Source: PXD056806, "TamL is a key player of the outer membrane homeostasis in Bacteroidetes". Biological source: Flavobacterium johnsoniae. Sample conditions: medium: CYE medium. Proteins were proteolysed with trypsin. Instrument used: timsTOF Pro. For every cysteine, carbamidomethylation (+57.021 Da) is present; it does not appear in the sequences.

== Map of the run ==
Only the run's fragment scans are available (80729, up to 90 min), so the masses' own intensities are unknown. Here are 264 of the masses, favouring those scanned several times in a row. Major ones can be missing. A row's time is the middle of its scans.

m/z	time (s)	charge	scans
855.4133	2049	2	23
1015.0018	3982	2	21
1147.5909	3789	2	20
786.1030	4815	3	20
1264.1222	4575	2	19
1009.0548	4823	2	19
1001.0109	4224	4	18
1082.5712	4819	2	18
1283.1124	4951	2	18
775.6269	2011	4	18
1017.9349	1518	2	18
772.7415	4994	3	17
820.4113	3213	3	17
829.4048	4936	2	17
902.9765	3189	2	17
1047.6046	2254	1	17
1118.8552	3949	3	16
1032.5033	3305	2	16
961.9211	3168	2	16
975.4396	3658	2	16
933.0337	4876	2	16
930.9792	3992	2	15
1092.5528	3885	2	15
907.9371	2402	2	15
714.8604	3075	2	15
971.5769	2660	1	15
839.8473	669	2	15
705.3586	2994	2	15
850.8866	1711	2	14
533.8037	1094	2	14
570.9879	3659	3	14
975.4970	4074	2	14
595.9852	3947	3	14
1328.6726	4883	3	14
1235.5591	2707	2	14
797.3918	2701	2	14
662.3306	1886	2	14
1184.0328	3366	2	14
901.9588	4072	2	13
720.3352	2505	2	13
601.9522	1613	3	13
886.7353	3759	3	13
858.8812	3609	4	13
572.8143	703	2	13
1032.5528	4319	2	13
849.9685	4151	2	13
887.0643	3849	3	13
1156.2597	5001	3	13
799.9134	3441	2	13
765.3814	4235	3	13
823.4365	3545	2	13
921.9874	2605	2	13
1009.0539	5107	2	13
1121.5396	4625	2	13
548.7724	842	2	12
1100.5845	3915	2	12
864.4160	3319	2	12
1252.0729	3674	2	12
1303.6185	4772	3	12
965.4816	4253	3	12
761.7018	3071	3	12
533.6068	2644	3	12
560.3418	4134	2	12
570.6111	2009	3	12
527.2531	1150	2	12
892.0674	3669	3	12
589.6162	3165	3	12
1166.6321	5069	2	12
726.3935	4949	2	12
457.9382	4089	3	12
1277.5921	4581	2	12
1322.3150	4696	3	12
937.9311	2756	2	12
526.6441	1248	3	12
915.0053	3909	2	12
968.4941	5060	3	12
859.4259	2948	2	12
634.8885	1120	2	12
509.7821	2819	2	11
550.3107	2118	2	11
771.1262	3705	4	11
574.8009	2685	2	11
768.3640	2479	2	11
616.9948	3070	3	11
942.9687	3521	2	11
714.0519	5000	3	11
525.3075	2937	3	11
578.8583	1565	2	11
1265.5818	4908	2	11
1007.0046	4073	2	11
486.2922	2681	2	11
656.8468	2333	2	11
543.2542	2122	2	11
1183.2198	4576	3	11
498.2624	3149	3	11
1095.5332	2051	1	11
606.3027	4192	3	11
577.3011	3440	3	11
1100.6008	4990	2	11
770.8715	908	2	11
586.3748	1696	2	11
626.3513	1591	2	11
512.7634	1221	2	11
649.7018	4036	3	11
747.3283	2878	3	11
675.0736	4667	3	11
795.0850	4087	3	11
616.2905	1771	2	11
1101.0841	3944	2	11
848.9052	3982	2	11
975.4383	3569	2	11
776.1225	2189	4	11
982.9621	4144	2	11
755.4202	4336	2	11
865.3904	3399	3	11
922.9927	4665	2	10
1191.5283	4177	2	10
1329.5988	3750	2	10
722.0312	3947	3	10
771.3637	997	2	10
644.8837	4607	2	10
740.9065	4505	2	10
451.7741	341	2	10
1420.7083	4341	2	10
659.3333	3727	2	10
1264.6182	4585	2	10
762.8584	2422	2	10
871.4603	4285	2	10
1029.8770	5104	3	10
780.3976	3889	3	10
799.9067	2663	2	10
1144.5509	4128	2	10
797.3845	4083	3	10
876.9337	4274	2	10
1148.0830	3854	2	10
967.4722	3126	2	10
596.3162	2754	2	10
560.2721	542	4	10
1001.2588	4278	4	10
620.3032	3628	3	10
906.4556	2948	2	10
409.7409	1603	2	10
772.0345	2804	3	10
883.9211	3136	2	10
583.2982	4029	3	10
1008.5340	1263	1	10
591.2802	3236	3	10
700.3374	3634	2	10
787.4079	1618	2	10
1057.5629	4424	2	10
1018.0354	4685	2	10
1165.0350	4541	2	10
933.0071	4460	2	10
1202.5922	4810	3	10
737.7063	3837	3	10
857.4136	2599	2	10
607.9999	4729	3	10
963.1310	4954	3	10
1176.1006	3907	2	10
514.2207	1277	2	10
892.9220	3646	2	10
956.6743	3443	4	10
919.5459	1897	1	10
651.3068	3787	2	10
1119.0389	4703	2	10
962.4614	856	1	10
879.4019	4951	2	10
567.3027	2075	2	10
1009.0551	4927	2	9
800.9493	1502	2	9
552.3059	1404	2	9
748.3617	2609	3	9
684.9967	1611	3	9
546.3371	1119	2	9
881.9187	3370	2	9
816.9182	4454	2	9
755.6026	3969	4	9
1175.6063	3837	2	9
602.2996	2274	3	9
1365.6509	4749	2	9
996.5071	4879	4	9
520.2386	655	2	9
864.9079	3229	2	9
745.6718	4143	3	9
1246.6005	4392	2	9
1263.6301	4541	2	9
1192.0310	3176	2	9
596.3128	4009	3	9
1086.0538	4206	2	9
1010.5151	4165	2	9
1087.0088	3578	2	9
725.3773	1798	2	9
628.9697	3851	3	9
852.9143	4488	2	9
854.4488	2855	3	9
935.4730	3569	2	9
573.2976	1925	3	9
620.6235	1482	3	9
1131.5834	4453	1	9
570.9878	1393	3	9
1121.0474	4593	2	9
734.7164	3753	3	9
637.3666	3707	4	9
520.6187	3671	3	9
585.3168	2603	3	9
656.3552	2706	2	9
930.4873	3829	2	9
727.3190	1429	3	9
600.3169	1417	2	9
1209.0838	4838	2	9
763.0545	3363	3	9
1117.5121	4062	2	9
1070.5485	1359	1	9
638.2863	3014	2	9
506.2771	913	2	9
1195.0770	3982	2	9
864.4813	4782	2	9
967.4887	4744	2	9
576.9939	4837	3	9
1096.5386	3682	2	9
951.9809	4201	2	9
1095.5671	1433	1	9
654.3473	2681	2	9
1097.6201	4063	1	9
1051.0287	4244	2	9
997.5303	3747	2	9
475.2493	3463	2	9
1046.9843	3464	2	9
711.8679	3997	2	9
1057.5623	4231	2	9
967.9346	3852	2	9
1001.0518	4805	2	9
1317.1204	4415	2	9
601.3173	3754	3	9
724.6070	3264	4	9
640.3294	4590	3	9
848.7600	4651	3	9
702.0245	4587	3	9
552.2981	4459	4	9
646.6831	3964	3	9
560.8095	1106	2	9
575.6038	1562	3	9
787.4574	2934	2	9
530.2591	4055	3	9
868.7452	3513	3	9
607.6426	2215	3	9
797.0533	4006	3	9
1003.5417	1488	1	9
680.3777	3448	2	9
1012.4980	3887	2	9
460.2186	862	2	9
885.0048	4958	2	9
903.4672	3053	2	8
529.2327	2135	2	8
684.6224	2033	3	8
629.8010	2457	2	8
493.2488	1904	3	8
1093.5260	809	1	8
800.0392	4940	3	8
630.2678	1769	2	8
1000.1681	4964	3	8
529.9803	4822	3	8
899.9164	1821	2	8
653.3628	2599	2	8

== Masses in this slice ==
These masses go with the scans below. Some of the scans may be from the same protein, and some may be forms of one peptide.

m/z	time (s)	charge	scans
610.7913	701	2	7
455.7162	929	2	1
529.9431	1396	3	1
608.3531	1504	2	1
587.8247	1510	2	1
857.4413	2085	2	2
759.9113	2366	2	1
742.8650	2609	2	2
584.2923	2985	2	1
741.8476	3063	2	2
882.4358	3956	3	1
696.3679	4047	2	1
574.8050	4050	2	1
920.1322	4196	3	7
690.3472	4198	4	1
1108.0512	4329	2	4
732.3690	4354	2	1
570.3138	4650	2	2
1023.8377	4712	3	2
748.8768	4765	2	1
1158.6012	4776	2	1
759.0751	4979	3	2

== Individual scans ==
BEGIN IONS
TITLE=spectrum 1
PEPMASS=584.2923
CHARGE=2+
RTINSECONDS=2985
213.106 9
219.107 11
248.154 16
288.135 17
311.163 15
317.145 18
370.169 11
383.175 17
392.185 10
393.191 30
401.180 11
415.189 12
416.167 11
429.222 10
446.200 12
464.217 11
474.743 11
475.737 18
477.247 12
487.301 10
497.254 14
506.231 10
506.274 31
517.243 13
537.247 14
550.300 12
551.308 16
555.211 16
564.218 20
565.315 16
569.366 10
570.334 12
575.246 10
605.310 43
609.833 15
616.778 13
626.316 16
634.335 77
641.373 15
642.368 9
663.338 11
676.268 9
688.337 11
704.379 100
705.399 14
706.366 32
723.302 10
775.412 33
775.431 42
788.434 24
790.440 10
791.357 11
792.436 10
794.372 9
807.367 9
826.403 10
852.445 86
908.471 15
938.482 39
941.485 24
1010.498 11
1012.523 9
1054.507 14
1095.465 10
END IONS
Leading candidate: unknown
Some peaks fit a peptide that may have been co-isolated: SAGTFAQLM[Oxidation]AR, 2+, precursor 584.79. Ions: 317.145 b4+ | 393.191 y3+ | 464.217 b5+ | 506.274 y4+ | 634.335 y5+ | 852.445 y7+

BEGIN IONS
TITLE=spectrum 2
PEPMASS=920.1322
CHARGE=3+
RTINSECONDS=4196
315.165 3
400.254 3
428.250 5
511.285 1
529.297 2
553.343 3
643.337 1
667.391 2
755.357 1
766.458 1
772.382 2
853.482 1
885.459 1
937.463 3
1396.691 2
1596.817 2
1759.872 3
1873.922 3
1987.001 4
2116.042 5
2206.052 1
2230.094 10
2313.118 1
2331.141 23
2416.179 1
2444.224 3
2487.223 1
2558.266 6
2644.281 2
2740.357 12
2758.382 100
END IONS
Leading candidate: LSNITNELNYTVHENYSVNPIAPR
Certainty: 99%
Ions assigned: 2758.382 precursor+ | 2331.141 y20+ | 2230.094 y19+ | 2558.266 y22+ | 2116.042 y18+ | 428.250 b4+ | 1987.001 y17+ | 1873.922 y16+ | 1759.872 y15+ | 2444.224 y21+ | 315.165 b3+ | 400.254 a4+ | 553.343 y5+ | 937.463 y16++ | 529.297 b5+ | 1596.817 y14+ | 667.391 y6+ | 772.382 b7+ | 1396.691 y12+ | 2487.223 b22+ | 511.285 b5-H2O+ | 643.337 b6+ | 2206.052 b19+ | 2313.118 y20-H2O+ | 853.482 y8+ | 2416.179 b21+ | 755.357 b7-NH3+ | 885.459 b8+ | 766.458 y7+

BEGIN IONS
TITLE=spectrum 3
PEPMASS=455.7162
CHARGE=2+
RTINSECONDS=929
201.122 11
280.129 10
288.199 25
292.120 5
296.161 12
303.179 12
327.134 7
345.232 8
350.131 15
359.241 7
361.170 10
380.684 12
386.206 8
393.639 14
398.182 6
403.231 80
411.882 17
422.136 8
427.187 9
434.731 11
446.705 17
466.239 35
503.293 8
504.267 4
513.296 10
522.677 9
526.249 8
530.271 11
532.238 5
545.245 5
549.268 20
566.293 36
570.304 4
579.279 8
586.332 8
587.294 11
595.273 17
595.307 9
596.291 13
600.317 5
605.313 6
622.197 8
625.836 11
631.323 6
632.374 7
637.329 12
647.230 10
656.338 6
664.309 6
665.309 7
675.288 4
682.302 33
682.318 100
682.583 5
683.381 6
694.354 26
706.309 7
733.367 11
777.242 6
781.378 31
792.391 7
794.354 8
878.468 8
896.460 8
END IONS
Leading candidate: ESGAYDIR
Certainty: 99%
Ions assigned: 403.231 y3+ | 566.293 y4+ | 781.378 y7+ | 694.354 y6+ | 288.199 y2+ | 549.268 y4-NH3+ | 446.705 precursor-H2O++ | 637.329 y5+ | 386.206 y3-NH3+ | 327.134 b4-H2O+

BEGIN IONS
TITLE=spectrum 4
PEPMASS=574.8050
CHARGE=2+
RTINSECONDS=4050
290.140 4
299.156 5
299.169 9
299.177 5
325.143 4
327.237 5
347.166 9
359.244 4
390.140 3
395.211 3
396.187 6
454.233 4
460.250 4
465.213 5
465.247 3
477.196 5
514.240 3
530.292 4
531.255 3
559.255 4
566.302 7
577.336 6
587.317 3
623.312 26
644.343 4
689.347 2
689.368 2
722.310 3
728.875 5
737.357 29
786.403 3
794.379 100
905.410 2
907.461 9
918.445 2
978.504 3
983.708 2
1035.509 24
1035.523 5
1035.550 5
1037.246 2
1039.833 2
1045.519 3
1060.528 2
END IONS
Leading candidate: IGAIGNYIGDR
Certainty: 99%
Ions assigned: 794.379 y7+ | 737.357 y6+ | 623.312 y5+ | 907.461 y8+ | 347.166 y3+ | 299.169 int GAIG | 1035.523 y10+ | 460.250 y4+ | 454.233 y8++ | 978.504 y9+ | 689.368 b7+

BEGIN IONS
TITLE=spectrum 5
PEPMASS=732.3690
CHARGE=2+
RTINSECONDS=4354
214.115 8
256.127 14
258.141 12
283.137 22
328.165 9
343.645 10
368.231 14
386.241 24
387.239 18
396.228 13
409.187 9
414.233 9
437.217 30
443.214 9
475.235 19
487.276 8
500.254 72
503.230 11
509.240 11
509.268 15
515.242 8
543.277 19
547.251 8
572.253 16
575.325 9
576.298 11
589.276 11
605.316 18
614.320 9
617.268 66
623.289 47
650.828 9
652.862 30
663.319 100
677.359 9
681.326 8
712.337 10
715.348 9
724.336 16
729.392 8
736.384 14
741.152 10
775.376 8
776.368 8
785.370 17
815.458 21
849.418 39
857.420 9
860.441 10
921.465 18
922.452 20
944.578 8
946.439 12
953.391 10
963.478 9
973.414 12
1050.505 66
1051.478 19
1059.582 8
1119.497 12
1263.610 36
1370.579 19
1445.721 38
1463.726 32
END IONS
Leading candidate: SLGGVEANIWFDR
Certainty: 99%
Ions assigned: 1050.505 y8+ | 623.289 y4+ | 1263.610 y11+ | 1463.726 precursor+ | 437.217 y3+ | 386.241 a5+ | 543.277 b6+ | 921.465 y7+ | 736.384 y5+ | 396.228 b5-H2O+ | 258.141 b3+ | 414.233 b5+ | 614.320 b7+

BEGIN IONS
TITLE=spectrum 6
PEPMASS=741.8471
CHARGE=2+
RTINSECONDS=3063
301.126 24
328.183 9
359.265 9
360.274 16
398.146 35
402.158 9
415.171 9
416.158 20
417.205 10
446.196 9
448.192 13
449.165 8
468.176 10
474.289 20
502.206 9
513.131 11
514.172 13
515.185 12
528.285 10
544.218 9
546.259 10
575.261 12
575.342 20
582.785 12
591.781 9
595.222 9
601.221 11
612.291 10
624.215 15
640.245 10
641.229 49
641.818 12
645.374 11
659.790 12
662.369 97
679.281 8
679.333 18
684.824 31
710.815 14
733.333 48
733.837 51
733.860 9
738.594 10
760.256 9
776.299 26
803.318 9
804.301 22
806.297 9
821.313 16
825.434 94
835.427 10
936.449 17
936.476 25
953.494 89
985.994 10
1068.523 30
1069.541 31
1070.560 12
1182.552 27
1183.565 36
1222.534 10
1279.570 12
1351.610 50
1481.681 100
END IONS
Leading candidate: GGWNDQYSTDLVK
Certainty: 99%
Ions assigned: 662.369 y6+ | 825.434 y7+ | 953.494 y8+ | 733.837 precursor-NH3++ isotope | 1351.610 y11-NH3+ | 641.229 b6-NH3+ | 733.333 precursor-NH3++ | 1183.565 y10+ isotope | 398.146 b4-NH3+ | 684.824 y11++ | 1068.523 y9+ | 1182.552 y10+ | 936.476 y8-NH3+ | 301.126 b3+ | 804.301 b7-NH3+ | 474.289 y4+ | 575.342 y5+ | 416.158 int WND | 821.313 b7+ | 582.785 y10-H2O++ | 640.245 b6-H2O+ | 359.265 y3+ | 415.171 b4+ | 591.781 y10++ | 328.183 int DLV | 803.318 b7-H2O+

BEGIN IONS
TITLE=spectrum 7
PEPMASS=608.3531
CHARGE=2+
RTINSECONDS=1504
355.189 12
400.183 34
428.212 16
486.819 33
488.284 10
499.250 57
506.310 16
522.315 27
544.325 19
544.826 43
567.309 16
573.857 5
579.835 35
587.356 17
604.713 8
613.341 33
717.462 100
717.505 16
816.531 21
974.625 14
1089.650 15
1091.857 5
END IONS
Leading candidate: GAN[Deamidated]GVVIVTTKR
Certainty: 80%
Close rivals: none of these (20%)
Ions assigned: 717.462 y6+ | 499.250 b6+ | 400.183 b5+ | 486.819 y9++ | 816.531 y7+ | 544.325 y10++ | 587.356 y5-NH3+ | 488.284 y4-NH3+

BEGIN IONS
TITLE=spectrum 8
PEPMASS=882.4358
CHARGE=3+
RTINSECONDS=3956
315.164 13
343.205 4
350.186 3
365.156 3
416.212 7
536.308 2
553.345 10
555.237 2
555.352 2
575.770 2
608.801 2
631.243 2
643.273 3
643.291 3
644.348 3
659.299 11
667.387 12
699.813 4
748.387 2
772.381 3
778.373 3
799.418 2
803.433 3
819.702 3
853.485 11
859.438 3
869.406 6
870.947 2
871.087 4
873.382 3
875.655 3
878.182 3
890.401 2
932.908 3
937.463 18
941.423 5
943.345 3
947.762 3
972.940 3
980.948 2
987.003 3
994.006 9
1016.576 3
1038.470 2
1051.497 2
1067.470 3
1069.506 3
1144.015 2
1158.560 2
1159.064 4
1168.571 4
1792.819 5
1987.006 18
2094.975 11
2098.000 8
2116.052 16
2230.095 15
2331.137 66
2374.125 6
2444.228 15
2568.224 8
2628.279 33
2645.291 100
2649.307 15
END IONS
Relative to scan 2, the neutral mass is about 113.09 Da lighter. Shared peaks include scan 2's y6+, y8+, y16++, y17+, y18+, y19+, y20+ and y21+. Shifted by that mass: scan 2's b4+ to 315.164 (b3+ here), b5+ to 416.212 (b4+ here), b7+ to 659.299 (b6+ here), b8+ to 772.381 (b7+ here), b22+ to 2374.125 (b21+ here).
Leading candidate: SNITNELNYTVHENYSVNPIAPR
Certainty: 99%
Ions assigned: 2645.291 precursor+ | 2331.137 y20+ | 937.463 y16++ | 1987.006 y17+ | 2116.052 y18+ | 2230.095 y19+ | 2444.228 y21+ | 315.164 b3+ | 667.387 y6+ | 659.299 b6+ | 853.485 y8+ | 553.345 y5+ | 994.006 y17++ | 2098.000 y18-H2O+ | 416.212 b4+ | 2374.125 b21+ | 869.406 b8-NH3+ | 1792.819 b15+ | 343.205 y3+ | 772.381 b7+ | 1038.470 b18-NH3++ | 748.387 y13++ | 980.948 b17-H2O++

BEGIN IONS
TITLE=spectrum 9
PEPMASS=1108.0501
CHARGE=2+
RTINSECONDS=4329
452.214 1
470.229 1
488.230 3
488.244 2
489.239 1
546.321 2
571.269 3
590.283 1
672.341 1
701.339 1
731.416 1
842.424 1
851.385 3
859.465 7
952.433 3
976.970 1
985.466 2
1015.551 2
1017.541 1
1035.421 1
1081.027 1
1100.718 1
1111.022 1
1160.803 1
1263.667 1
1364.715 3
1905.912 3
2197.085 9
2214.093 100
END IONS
Leading candidate: EGSTLTFDTFTGVQNASNVVK
Certainty: 90%
Ions assigned: 859.465 y8+ | 1364.715 y13+ | 952.433 b9+ | 851.385 b8+ | 488.230 b5+ | 571.269 b6-H2O+ | 1015.551 y10+ | 546.321 y5+ | 470.229 b5-H2O+ | 842.424 y8-NH3+ | 731.416 y7+ | 1263.667 y12+

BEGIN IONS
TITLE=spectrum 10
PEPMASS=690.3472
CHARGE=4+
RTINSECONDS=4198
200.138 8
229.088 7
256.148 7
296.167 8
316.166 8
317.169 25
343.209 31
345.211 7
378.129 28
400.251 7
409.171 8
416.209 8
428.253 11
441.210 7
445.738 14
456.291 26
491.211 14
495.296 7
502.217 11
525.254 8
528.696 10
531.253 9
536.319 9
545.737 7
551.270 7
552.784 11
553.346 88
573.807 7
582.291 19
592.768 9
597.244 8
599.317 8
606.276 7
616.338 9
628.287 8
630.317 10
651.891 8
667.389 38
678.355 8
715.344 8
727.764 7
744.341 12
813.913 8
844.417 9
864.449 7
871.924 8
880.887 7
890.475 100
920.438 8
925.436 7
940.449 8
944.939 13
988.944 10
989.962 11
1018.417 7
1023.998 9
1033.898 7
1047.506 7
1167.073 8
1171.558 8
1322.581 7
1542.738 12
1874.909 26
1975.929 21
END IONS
The same neutral mass as scan 2, at another charge and at about the same time. The peaks in common include scan 2's b4+, y5+ and y6+.
Leading candidate: LSNITNELNYTVHENYSVNPIAPR
Certainty: 90%
Ions assigned: 553.346 y5+ | 667.389 y6+ | 343.209 y3+ | 456.291 y4+ | 1975.929 b17-NH3+ | 944.939 b16-NH3++ | 428.253 b4+ | 630.317 y11++ | 536.319 y5-NH3+ | 871.924 b15++

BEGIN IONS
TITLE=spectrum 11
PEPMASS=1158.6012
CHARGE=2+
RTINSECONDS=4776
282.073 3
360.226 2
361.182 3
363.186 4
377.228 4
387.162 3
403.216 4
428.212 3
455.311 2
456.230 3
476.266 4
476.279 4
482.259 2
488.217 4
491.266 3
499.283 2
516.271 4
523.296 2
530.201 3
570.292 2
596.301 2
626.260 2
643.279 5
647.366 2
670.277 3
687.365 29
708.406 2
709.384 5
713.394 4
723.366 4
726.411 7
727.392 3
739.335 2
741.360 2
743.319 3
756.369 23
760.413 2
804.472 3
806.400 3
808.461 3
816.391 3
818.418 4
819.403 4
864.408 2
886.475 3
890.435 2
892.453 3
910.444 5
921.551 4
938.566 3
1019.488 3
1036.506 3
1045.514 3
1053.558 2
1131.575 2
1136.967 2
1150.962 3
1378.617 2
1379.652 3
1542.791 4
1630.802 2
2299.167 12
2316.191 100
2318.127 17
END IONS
Leading candidate: LISANNILVSCLEAMPNLDTK
Certainty: 90%
Ions assigned: 2316.191 precursor+ | 687.365 y6+ | 726.411 b7+ | 709.384 b7-NH3+ | 921.551 b9-NH3+ | 363.186 y3+ | 476.266 y4+ | 818.418 y7+ | 387.162 int SANN | 1036.506 y19-H2O++ | 1045.514 y19++ | 938.566 b9+ | 596.301 b6-NH3+ | 499.283 b5+ | 1131.575 y10+ | 1378.617 y12+ | 482.259 b5-NH3+ | 708.406 b7-H2O+

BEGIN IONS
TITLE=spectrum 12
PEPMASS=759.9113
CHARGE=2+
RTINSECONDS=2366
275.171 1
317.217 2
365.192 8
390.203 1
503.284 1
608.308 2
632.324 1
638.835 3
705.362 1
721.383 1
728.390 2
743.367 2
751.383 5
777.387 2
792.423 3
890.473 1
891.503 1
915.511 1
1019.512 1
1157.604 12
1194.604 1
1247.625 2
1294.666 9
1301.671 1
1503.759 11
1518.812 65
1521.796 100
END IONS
Leading candidate: ARDLTGSVSSIDVAK
Certainty: 60%
Close rivals: none of these (40%)
Ions assigned: 1518.812 precursor+ | 751.383 precursor-NH3++ | 317.217 y3+ | 1301.671 b13+

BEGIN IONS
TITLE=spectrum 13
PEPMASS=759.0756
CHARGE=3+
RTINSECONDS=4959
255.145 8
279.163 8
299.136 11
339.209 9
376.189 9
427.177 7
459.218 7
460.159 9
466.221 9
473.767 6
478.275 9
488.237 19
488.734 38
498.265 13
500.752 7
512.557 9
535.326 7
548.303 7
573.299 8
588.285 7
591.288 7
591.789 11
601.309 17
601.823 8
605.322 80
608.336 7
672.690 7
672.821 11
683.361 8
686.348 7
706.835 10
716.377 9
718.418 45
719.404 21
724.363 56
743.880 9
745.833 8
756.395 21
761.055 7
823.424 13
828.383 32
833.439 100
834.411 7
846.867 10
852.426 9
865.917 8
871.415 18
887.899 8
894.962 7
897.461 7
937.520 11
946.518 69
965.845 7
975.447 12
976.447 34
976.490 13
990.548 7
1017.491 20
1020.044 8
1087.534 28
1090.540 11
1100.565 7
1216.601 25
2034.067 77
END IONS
Leading candidate: GAIPPVDYANAFLLDIGAQTTK
Certainty: 90%
Ions assigned: 833.439 y8+ | 605.322 y6+ | 2034.067 y19+ | 946.518 y9+ | 718.418 y7+ | 1216.601 b12+ | 339.209 b4+ | 548.303 y5+ | 535.326 b6+ | 1100.565 y21-H2O++ | 473.767 y9++

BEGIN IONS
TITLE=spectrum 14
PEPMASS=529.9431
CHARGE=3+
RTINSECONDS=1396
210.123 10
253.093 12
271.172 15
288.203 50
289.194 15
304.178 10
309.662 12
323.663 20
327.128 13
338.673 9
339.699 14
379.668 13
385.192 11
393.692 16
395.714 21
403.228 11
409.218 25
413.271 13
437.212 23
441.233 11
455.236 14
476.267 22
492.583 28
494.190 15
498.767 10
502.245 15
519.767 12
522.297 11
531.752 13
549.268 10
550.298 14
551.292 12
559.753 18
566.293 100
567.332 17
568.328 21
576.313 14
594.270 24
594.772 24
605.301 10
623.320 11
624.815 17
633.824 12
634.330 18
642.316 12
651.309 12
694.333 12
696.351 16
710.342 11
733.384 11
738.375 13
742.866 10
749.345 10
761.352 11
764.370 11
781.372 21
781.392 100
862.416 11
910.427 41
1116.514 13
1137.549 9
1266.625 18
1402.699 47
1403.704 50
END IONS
Relative to scan 3, the neutral mass is about 677.39 Da heavier. Recurring here: scan 3's y2+, y3+, y4+ and y7+.
Leading candidate: IAHDIKESGAYDIR
Certainty: 99%
Ions assigned: 781.392 y7+ | 566.293 y4+ | 1403.704 y12+ | 288.203 y2+ | 910.427 y8+ | 409.218 a4+ | 437.212 b4+ | 395.714 b7-NH3++ | 1266.625 y11+ | 634.330 y11++ isotope | 624.815 y11-H2O++ | 271.172 y2-NH3+ | 339.699 b6++ | 550.298 b5+ | 576.313 y10++ | 633.824 y11++ | 519.767 y9++ | 253.093 int HD | 764.370 y7-NH3+ | 403.228 y3+ | 549.268 y4-NH3+ | 304.178 b3-H2O+ | 338.673 y6-H2O++

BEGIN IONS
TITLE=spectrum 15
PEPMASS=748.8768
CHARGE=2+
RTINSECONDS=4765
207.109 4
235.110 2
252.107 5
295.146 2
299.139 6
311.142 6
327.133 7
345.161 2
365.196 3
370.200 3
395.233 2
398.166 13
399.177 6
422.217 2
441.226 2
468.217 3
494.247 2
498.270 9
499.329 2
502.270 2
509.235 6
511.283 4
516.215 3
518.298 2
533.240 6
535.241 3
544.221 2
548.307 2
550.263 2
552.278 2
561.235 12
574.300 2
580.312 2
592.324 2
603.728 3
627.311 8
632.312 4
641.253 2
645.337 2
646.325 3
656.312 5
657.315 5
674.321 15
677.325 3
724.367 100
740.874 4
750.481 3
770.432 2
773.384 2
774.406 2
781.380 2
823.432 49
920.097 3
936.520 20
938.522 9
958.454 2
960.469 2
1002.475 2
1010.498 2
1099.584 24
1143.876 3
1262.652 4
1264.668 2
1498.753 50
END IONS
Leading candidate: SFYYLVPEGFFK
Certainty: 99%
Ions assigned: 724.367 y6+ | 823.432 y7+ | 1099.584 y9+ | 936.520 y8+ | 674.321 b5+ | 398.166 b3+ | 561.235 b4+ | 498.270 y4+ | 627.311 y5+ | 327.133 int YY | 533.240 a4+ | 311.142 int FY | 299.139 int YY-CO | 656.312 b5-H2O+ | 207.109 a2+ | 1262.652 y10+ | 646.325 a5+ | 235.110 b2+ | 773.384 b6+ | 295.146 int FF

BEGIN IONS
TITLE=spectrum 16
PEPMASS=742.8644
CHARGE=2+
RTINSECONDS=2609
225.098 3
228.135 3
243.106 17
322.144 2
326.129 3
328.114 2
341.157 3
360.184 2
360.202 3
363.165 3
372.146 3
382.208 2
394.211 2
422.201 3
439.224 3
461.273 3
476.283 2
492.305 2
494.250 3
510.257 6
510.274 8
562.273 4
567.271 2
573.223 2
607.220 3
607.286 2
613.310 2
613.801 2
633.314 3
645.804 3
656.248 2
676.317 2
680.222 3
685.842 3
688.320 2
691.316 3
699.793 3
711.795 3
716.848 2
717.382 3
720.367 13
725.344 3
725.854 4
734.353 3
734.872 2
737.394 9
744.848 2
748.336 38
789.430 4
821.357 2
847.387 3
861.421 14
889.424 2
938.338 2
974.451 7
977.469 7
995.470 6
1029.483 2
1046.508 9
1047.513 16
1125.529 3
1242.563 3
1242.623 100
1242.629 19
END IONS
Leading candidate: NQPVANIGEAMQGR
Certainty: 99%
Ions assigned: 1242.623 y12+ | 748.336 y7+ | 243.106 b2+ | 861.421 y8+ | 720.367 b7-NH3+ | 1046.508 y10+ | 737.394 b7+ | 977.469 b10-NH3+ | 562.273 y5+ | 734.353 precursor-NH3++ | 422.201 b4-NH3+ | 439.224 b4+ | 691.316 y6+ | 228.135 int NI | 225.098 b2-H2O+ | 1125.529 b11+ | 360.202 y3+ | 685.842 y13++ | 613.310 y12-NH3++ | 1029.483 y10-NH3+ | 607.286 b6-NH3+ | 382.208 int PVAN

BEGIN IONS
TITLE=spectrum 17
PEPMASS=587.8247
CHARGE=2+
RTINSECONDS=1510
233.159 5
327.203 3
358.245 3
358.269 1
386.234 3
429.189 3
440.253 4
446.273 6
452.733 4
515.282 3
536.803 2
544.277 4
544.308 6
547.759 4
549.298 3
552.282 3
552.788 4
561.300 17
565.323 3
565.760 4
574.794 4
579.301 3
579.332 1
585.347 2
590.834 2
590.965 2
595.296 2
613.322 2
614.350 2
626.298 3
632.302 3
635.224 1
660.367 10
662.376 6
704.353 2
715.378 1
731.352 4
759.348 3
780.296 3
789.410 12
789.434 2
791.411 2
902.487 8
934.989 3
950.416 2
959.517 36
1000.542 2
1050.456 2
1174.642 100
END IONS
Leading candidate: SKGIEVDVTAR
Certainty: 99%
Ions assigned: 1174.642 precursor+ | 959.517 y9+ | 561.300 y5+ | 789.410 y7+ | 660.367 y6+ | 902.487 y8+ | 446.273 y4+ | 544.308 y10++ | 544.277 y5-NH3+ | 515.282 b5+ | 386.234 b4+ | 358.245 a4+ | 614.350 b6+ | 1000.542 b10+

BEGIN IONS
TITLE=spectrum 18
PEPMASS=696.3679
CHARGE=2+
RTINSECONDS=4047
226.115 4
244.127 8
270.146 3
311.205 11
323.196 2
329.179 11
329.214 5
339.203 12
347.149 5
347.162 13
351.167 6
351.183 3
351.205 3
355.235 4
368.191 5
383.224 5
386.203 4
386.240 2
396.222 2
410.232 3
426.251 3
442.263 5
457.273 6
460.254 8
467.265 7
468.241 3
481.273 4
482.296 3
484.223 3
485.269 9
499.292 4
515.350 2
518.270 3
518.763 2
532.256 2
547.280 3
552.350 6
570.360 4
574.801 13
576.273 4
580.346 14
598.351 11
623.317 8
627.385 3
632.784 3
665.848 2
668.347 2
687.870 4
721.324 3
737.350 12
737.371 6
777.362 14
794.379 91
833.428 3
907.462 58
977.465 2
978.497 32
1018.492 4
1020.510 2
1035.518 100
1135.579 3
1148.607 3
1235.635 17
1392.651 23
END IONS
Compared with scan 4, the neutral mass is about 243.13 Da heavier. Recurring here: scan 4's y3+, y4+, y5+, y6+, y7+, y8+, y9+ and y10+.
Leading candidate: GVSIGAIGNYIGDR
Certainty: 99%
Ions assigned: 1035.518 y10+ | 794.379 y7+ | 907.462 y8+ | 978.497 y9+ | 1235.635 y12+ | 580.346 b7-H2O+ | 777.362 y7-NH3+ | 347.162 y3+ | 574.801 y11++ | 737.350 y6+ | 339.203 b4-H2O+ | 329.179 int SIGA | 598.351 b7+ | 485.269 b6+ | 244.127 b3+ | 623.317 y5+ | 460.254 y4+ | 467.265 b6-H2O+ | 457.273 a6+ | 570.360 a7+ | 226.115 b3-H2O+ | 1018.492 y10-NH3+ | 355.235 int IGAI | 518.270 y10++ | 1148.607 y11+ | 396.222 b5-H2O+

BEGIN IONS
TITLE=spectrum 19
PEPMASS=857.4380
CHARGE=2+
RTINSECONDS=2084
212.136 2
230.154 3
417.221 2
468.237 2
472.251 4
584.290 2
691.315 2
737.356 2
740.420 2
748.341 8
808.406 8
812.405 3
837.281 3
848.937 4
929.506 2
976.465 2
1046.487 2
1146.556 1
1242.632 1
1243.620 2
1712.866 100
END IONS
Compared with scan 16, the neutral mass is about 229.15 Da heavier. Shared peaks include scan 16's y6+, y7+, y10+ and y12+. Moved by the same mass: scan 16's b2+ to 472.251 (b4+ here).
Leading candidate: TKNQPVANIGEAMQGR
Certainty: 90%
Ions assigned: 748.341 y7+ | 472.251 b4+ | 848.937 precursor-NH3++ | 230.154 b2+ | 212.136 b2-H2O+ | 1046.487 y10+ | 691.315 y6+ | 1242.632 y12+

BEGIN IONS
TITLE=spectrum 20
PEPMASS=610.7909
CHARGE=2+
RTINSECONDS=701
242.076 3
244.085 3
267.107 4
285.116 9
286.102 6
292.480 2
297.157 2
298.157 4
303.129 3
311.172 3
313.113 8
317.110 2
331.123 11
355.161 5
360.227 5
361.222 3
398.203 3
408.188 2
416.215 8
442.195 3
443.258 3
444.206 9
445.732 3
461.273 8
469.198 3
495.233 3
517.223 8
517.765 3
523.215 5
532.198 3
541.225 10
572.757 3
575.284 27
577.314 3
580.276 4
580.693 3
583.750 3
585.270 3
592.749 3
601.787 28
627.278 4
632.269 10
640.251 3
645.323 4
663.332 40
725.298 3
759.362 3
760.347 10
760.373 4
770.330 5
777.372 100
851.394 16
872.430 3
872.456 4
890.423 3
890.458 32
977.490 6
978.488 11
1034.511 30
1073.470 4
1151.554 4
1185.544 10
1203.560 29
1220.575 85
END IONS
Leading candidate: ADGSLNSDTNVK
Certainty: 99%
Ions assigned: 777.372 y7+ | 1220.575 precursor+ | 663.332 y6+ | 890.458 y8+ | 1034.511 y10+ | 601.787 precursor-H2O++ | 331.123 b4+ | 760.347 y7-NH3+ | 541.225 b6-NH3+ | 444.206 b5+ | 461.273 y4+ | 416.215 a5+ | 313.113 b4-H2O+ | 977.490 y9+ | 360.227 y3+ | 627.278 b7-H2O+ | 872.456 y8-H2O+ | 645.323 y6-H2O+ | 759.362 y7-H2O+ | 445.732 y8++ | 517.765 y10++ | 443.258 y4-H2O+ | 303.129 a4+ | 317.110 int NSD

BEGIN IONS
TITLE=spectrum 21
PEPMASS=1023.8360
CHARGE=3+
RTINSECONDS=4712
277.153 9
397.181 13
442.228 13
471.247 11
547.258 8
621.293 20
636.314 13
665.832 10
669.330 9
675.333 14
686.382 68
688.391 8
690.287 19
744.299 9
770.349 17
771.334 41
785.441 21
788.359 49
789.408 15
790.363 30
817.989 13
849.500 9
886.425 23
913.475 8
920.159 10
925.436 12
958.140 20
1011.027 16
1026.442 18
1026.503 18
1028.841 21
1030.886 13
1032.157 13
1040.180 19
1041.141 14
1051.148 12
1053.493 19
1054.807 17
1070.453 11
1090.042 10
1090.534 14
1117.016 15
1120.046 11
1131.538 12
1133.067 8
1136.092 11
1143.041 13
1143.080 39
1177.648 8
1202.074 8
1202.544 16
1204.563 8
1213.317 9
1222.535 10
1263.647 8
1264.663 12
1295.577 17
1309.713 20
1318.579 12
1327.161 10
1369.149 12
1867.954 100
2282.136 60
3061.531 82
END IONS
Leading candidate: NTNDMLVPMSVPVTSGYSDIYVPSINAGK
Certainty: 60%
Close rivals: none of these (40%)
Ions assigned: 1867.954 y18+ | 686.382 y7+ | 2282.136 y22+ | 788.359 b7+ | 771.334 b7-NH3+ | 785.441 y8+ | 770.349 b7-H2O+ | 1202.544 b11+ | 442.228 int PVTSG | 1133.067 y22-NH3++ | 1263.647 y12+

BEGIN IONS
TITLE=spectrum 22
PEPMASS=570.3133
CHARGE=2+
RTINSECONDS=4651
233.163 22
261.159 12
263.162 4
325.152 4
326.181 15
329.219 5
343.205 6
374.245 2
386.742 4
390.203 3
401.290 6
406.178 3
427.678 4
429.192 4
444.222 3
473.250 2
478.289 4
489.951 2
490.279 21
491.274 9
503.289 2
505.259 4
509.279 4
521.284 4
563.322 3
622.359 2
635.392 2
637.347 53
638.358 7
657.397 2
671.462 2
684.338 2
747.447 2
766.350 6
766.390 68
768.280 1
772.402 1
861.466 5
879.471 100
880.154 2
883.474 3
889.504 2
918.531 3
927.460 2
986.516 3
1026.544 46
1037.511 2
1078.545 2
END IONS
Leading candidate: IFLEFFPAR
Certainty: 99%
Ions assigned: 879.471 y7+ | 766.390 y6+ | 637.347 y5+ | 1026.544 y8+ | 233.163 a2+ | 490.279 y4+ | 326.181 y3-NH3+ | 261.159 b2+ | 343.205 y3+ | 861.466 y7-H2O+ | 505.259 y8-NH3++ | 390.203 int FLE | 374.245 b3+ | 503.289 b4+ | 473.250 y4-NH3+

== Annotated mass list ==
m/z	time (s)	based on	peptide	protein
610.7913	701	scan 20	ADGSLNSDTNVK	TonB-dependent siderophore receptor (A5FHK7)
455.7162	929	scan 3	ESGAYDIR	TonB-linked outer membrane protein, SusC/RagA family (A0A1M5W982)
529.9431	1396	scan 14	IAHDIKESGAYDIR	TonB-linked outer membrane protein, SusC/RagA family (A0A1M5W982)
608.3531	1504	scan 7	GAN[Deamidated]GVVIVTTKR (uncertain)	TonB-linked outer membrane protein, SusC/RagA family (A0A1M5W982), if the peptide is right
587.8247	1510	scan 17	SKGIEVDVTAR	TonB-dependent siderophore receptor (A5FHK7)
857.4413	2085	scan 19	TKNQPVANIGEAMQGR	TonB-linked outer membrane protein, SusC/RagA family (A0A1M5W982)
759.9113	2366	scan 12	ARDLTGSVSSIDVAK (uncertain)	TonB-linked outer membrane protein, SusC/RagA family (A0A1M5W982), if the peptide is right
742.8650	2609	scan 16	NQPVANIGEAMQGR	TonB-linked outer membrane protein, SusC/RagA family (A0A1M5W982)
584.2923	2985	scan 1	unknown	-
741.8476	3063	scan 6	GGWNDQYSTDLVK	TonB-dependent siderophore receptor (A5FHK7)
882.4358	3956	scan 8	SNITNELNYTVHENYSVNPIAPR	TonB-dependent siderophore receptor (A5FHK7)
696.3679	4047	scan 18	GVSIGAIGNYIGDR	TonB-dependent siderophore receptor (A5FHK7)
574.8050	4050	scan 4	IGAIGNYIGDR	TonB-dependent siderophore receptor (A5FHK7)
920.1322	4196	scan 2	LSNITNELNYTVHENYSVNPIAPR	TonB-dependent siderophore receptor (A5FHK7)
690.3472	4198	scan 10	LSNITNELNYTVHENYSVNPIAPR	TonB-dependent siderophore receptor (A5FHK7)
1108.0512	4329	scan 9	EGSTLTFDTFTGVQNASNVVK	TonB-linked outer membrane protein, SusC/RagA family (A0A1M5W982)
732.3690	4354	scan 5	SLGGVEANIWFDR	TonB-linked outer membrane protein, SusC/RagA family (A0A1M5W982)
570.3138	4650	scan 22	IFLEFFPAR	D-alanyl-lipoteichoic acid acyltransferase DltB, MBOAT superfamily (A0A1M5KVK8)
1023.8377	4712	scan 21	NTNDMLVPMSVPVTSGYSDIYVPSINAGK (uncertain)	TonB-linked outer membrane protein, SusC/RagA family (A0A1M5W982), if the peptide is right
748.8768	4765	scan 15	SFYYLVPEGFFK	TonB-dependent siderophore receptor (A5FHK7)
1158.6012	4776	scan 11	LISANNILVSCLEAMPNLDTK	Ppx/GppA phosphatase family protein (A0A1M5FMY7)
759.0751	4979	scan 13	GAIPPVDYANAFLLDIGAQTTK	Ppx/GppA phosphatase family protein (A0A1M5FMY7)

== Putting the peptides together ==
- Scans 2, 4, 6, 8, 10, 15, 17, 18 and 20: 8 peptides of TonB-dependent siderophore receptor (Fjoh_2280, A5FHK7). These scans cover residues 561-572, 580-590, 635-660, 662-674 and 709-732 of its 742 residues.
- Scans 3, 5, 9, 14, 16 and 19: 6 peptides of TonB-linked outer membrane protein, SusC/RagA family (SAMN05444388_1266, A0A1M5W982). These scans cover residues 155-170, 257-277, 384-397 and 465-477 of its 1023 residues. Scans 7, 12 and 21 may belong here too.
- Scans 11 and 13: 2 peptides of Ppx/GppA phosphatase family protein (SAMN05444388_10119, A0A1M5FMY7). These scans cover residues 151-172 and 316-336 of its 364 residues.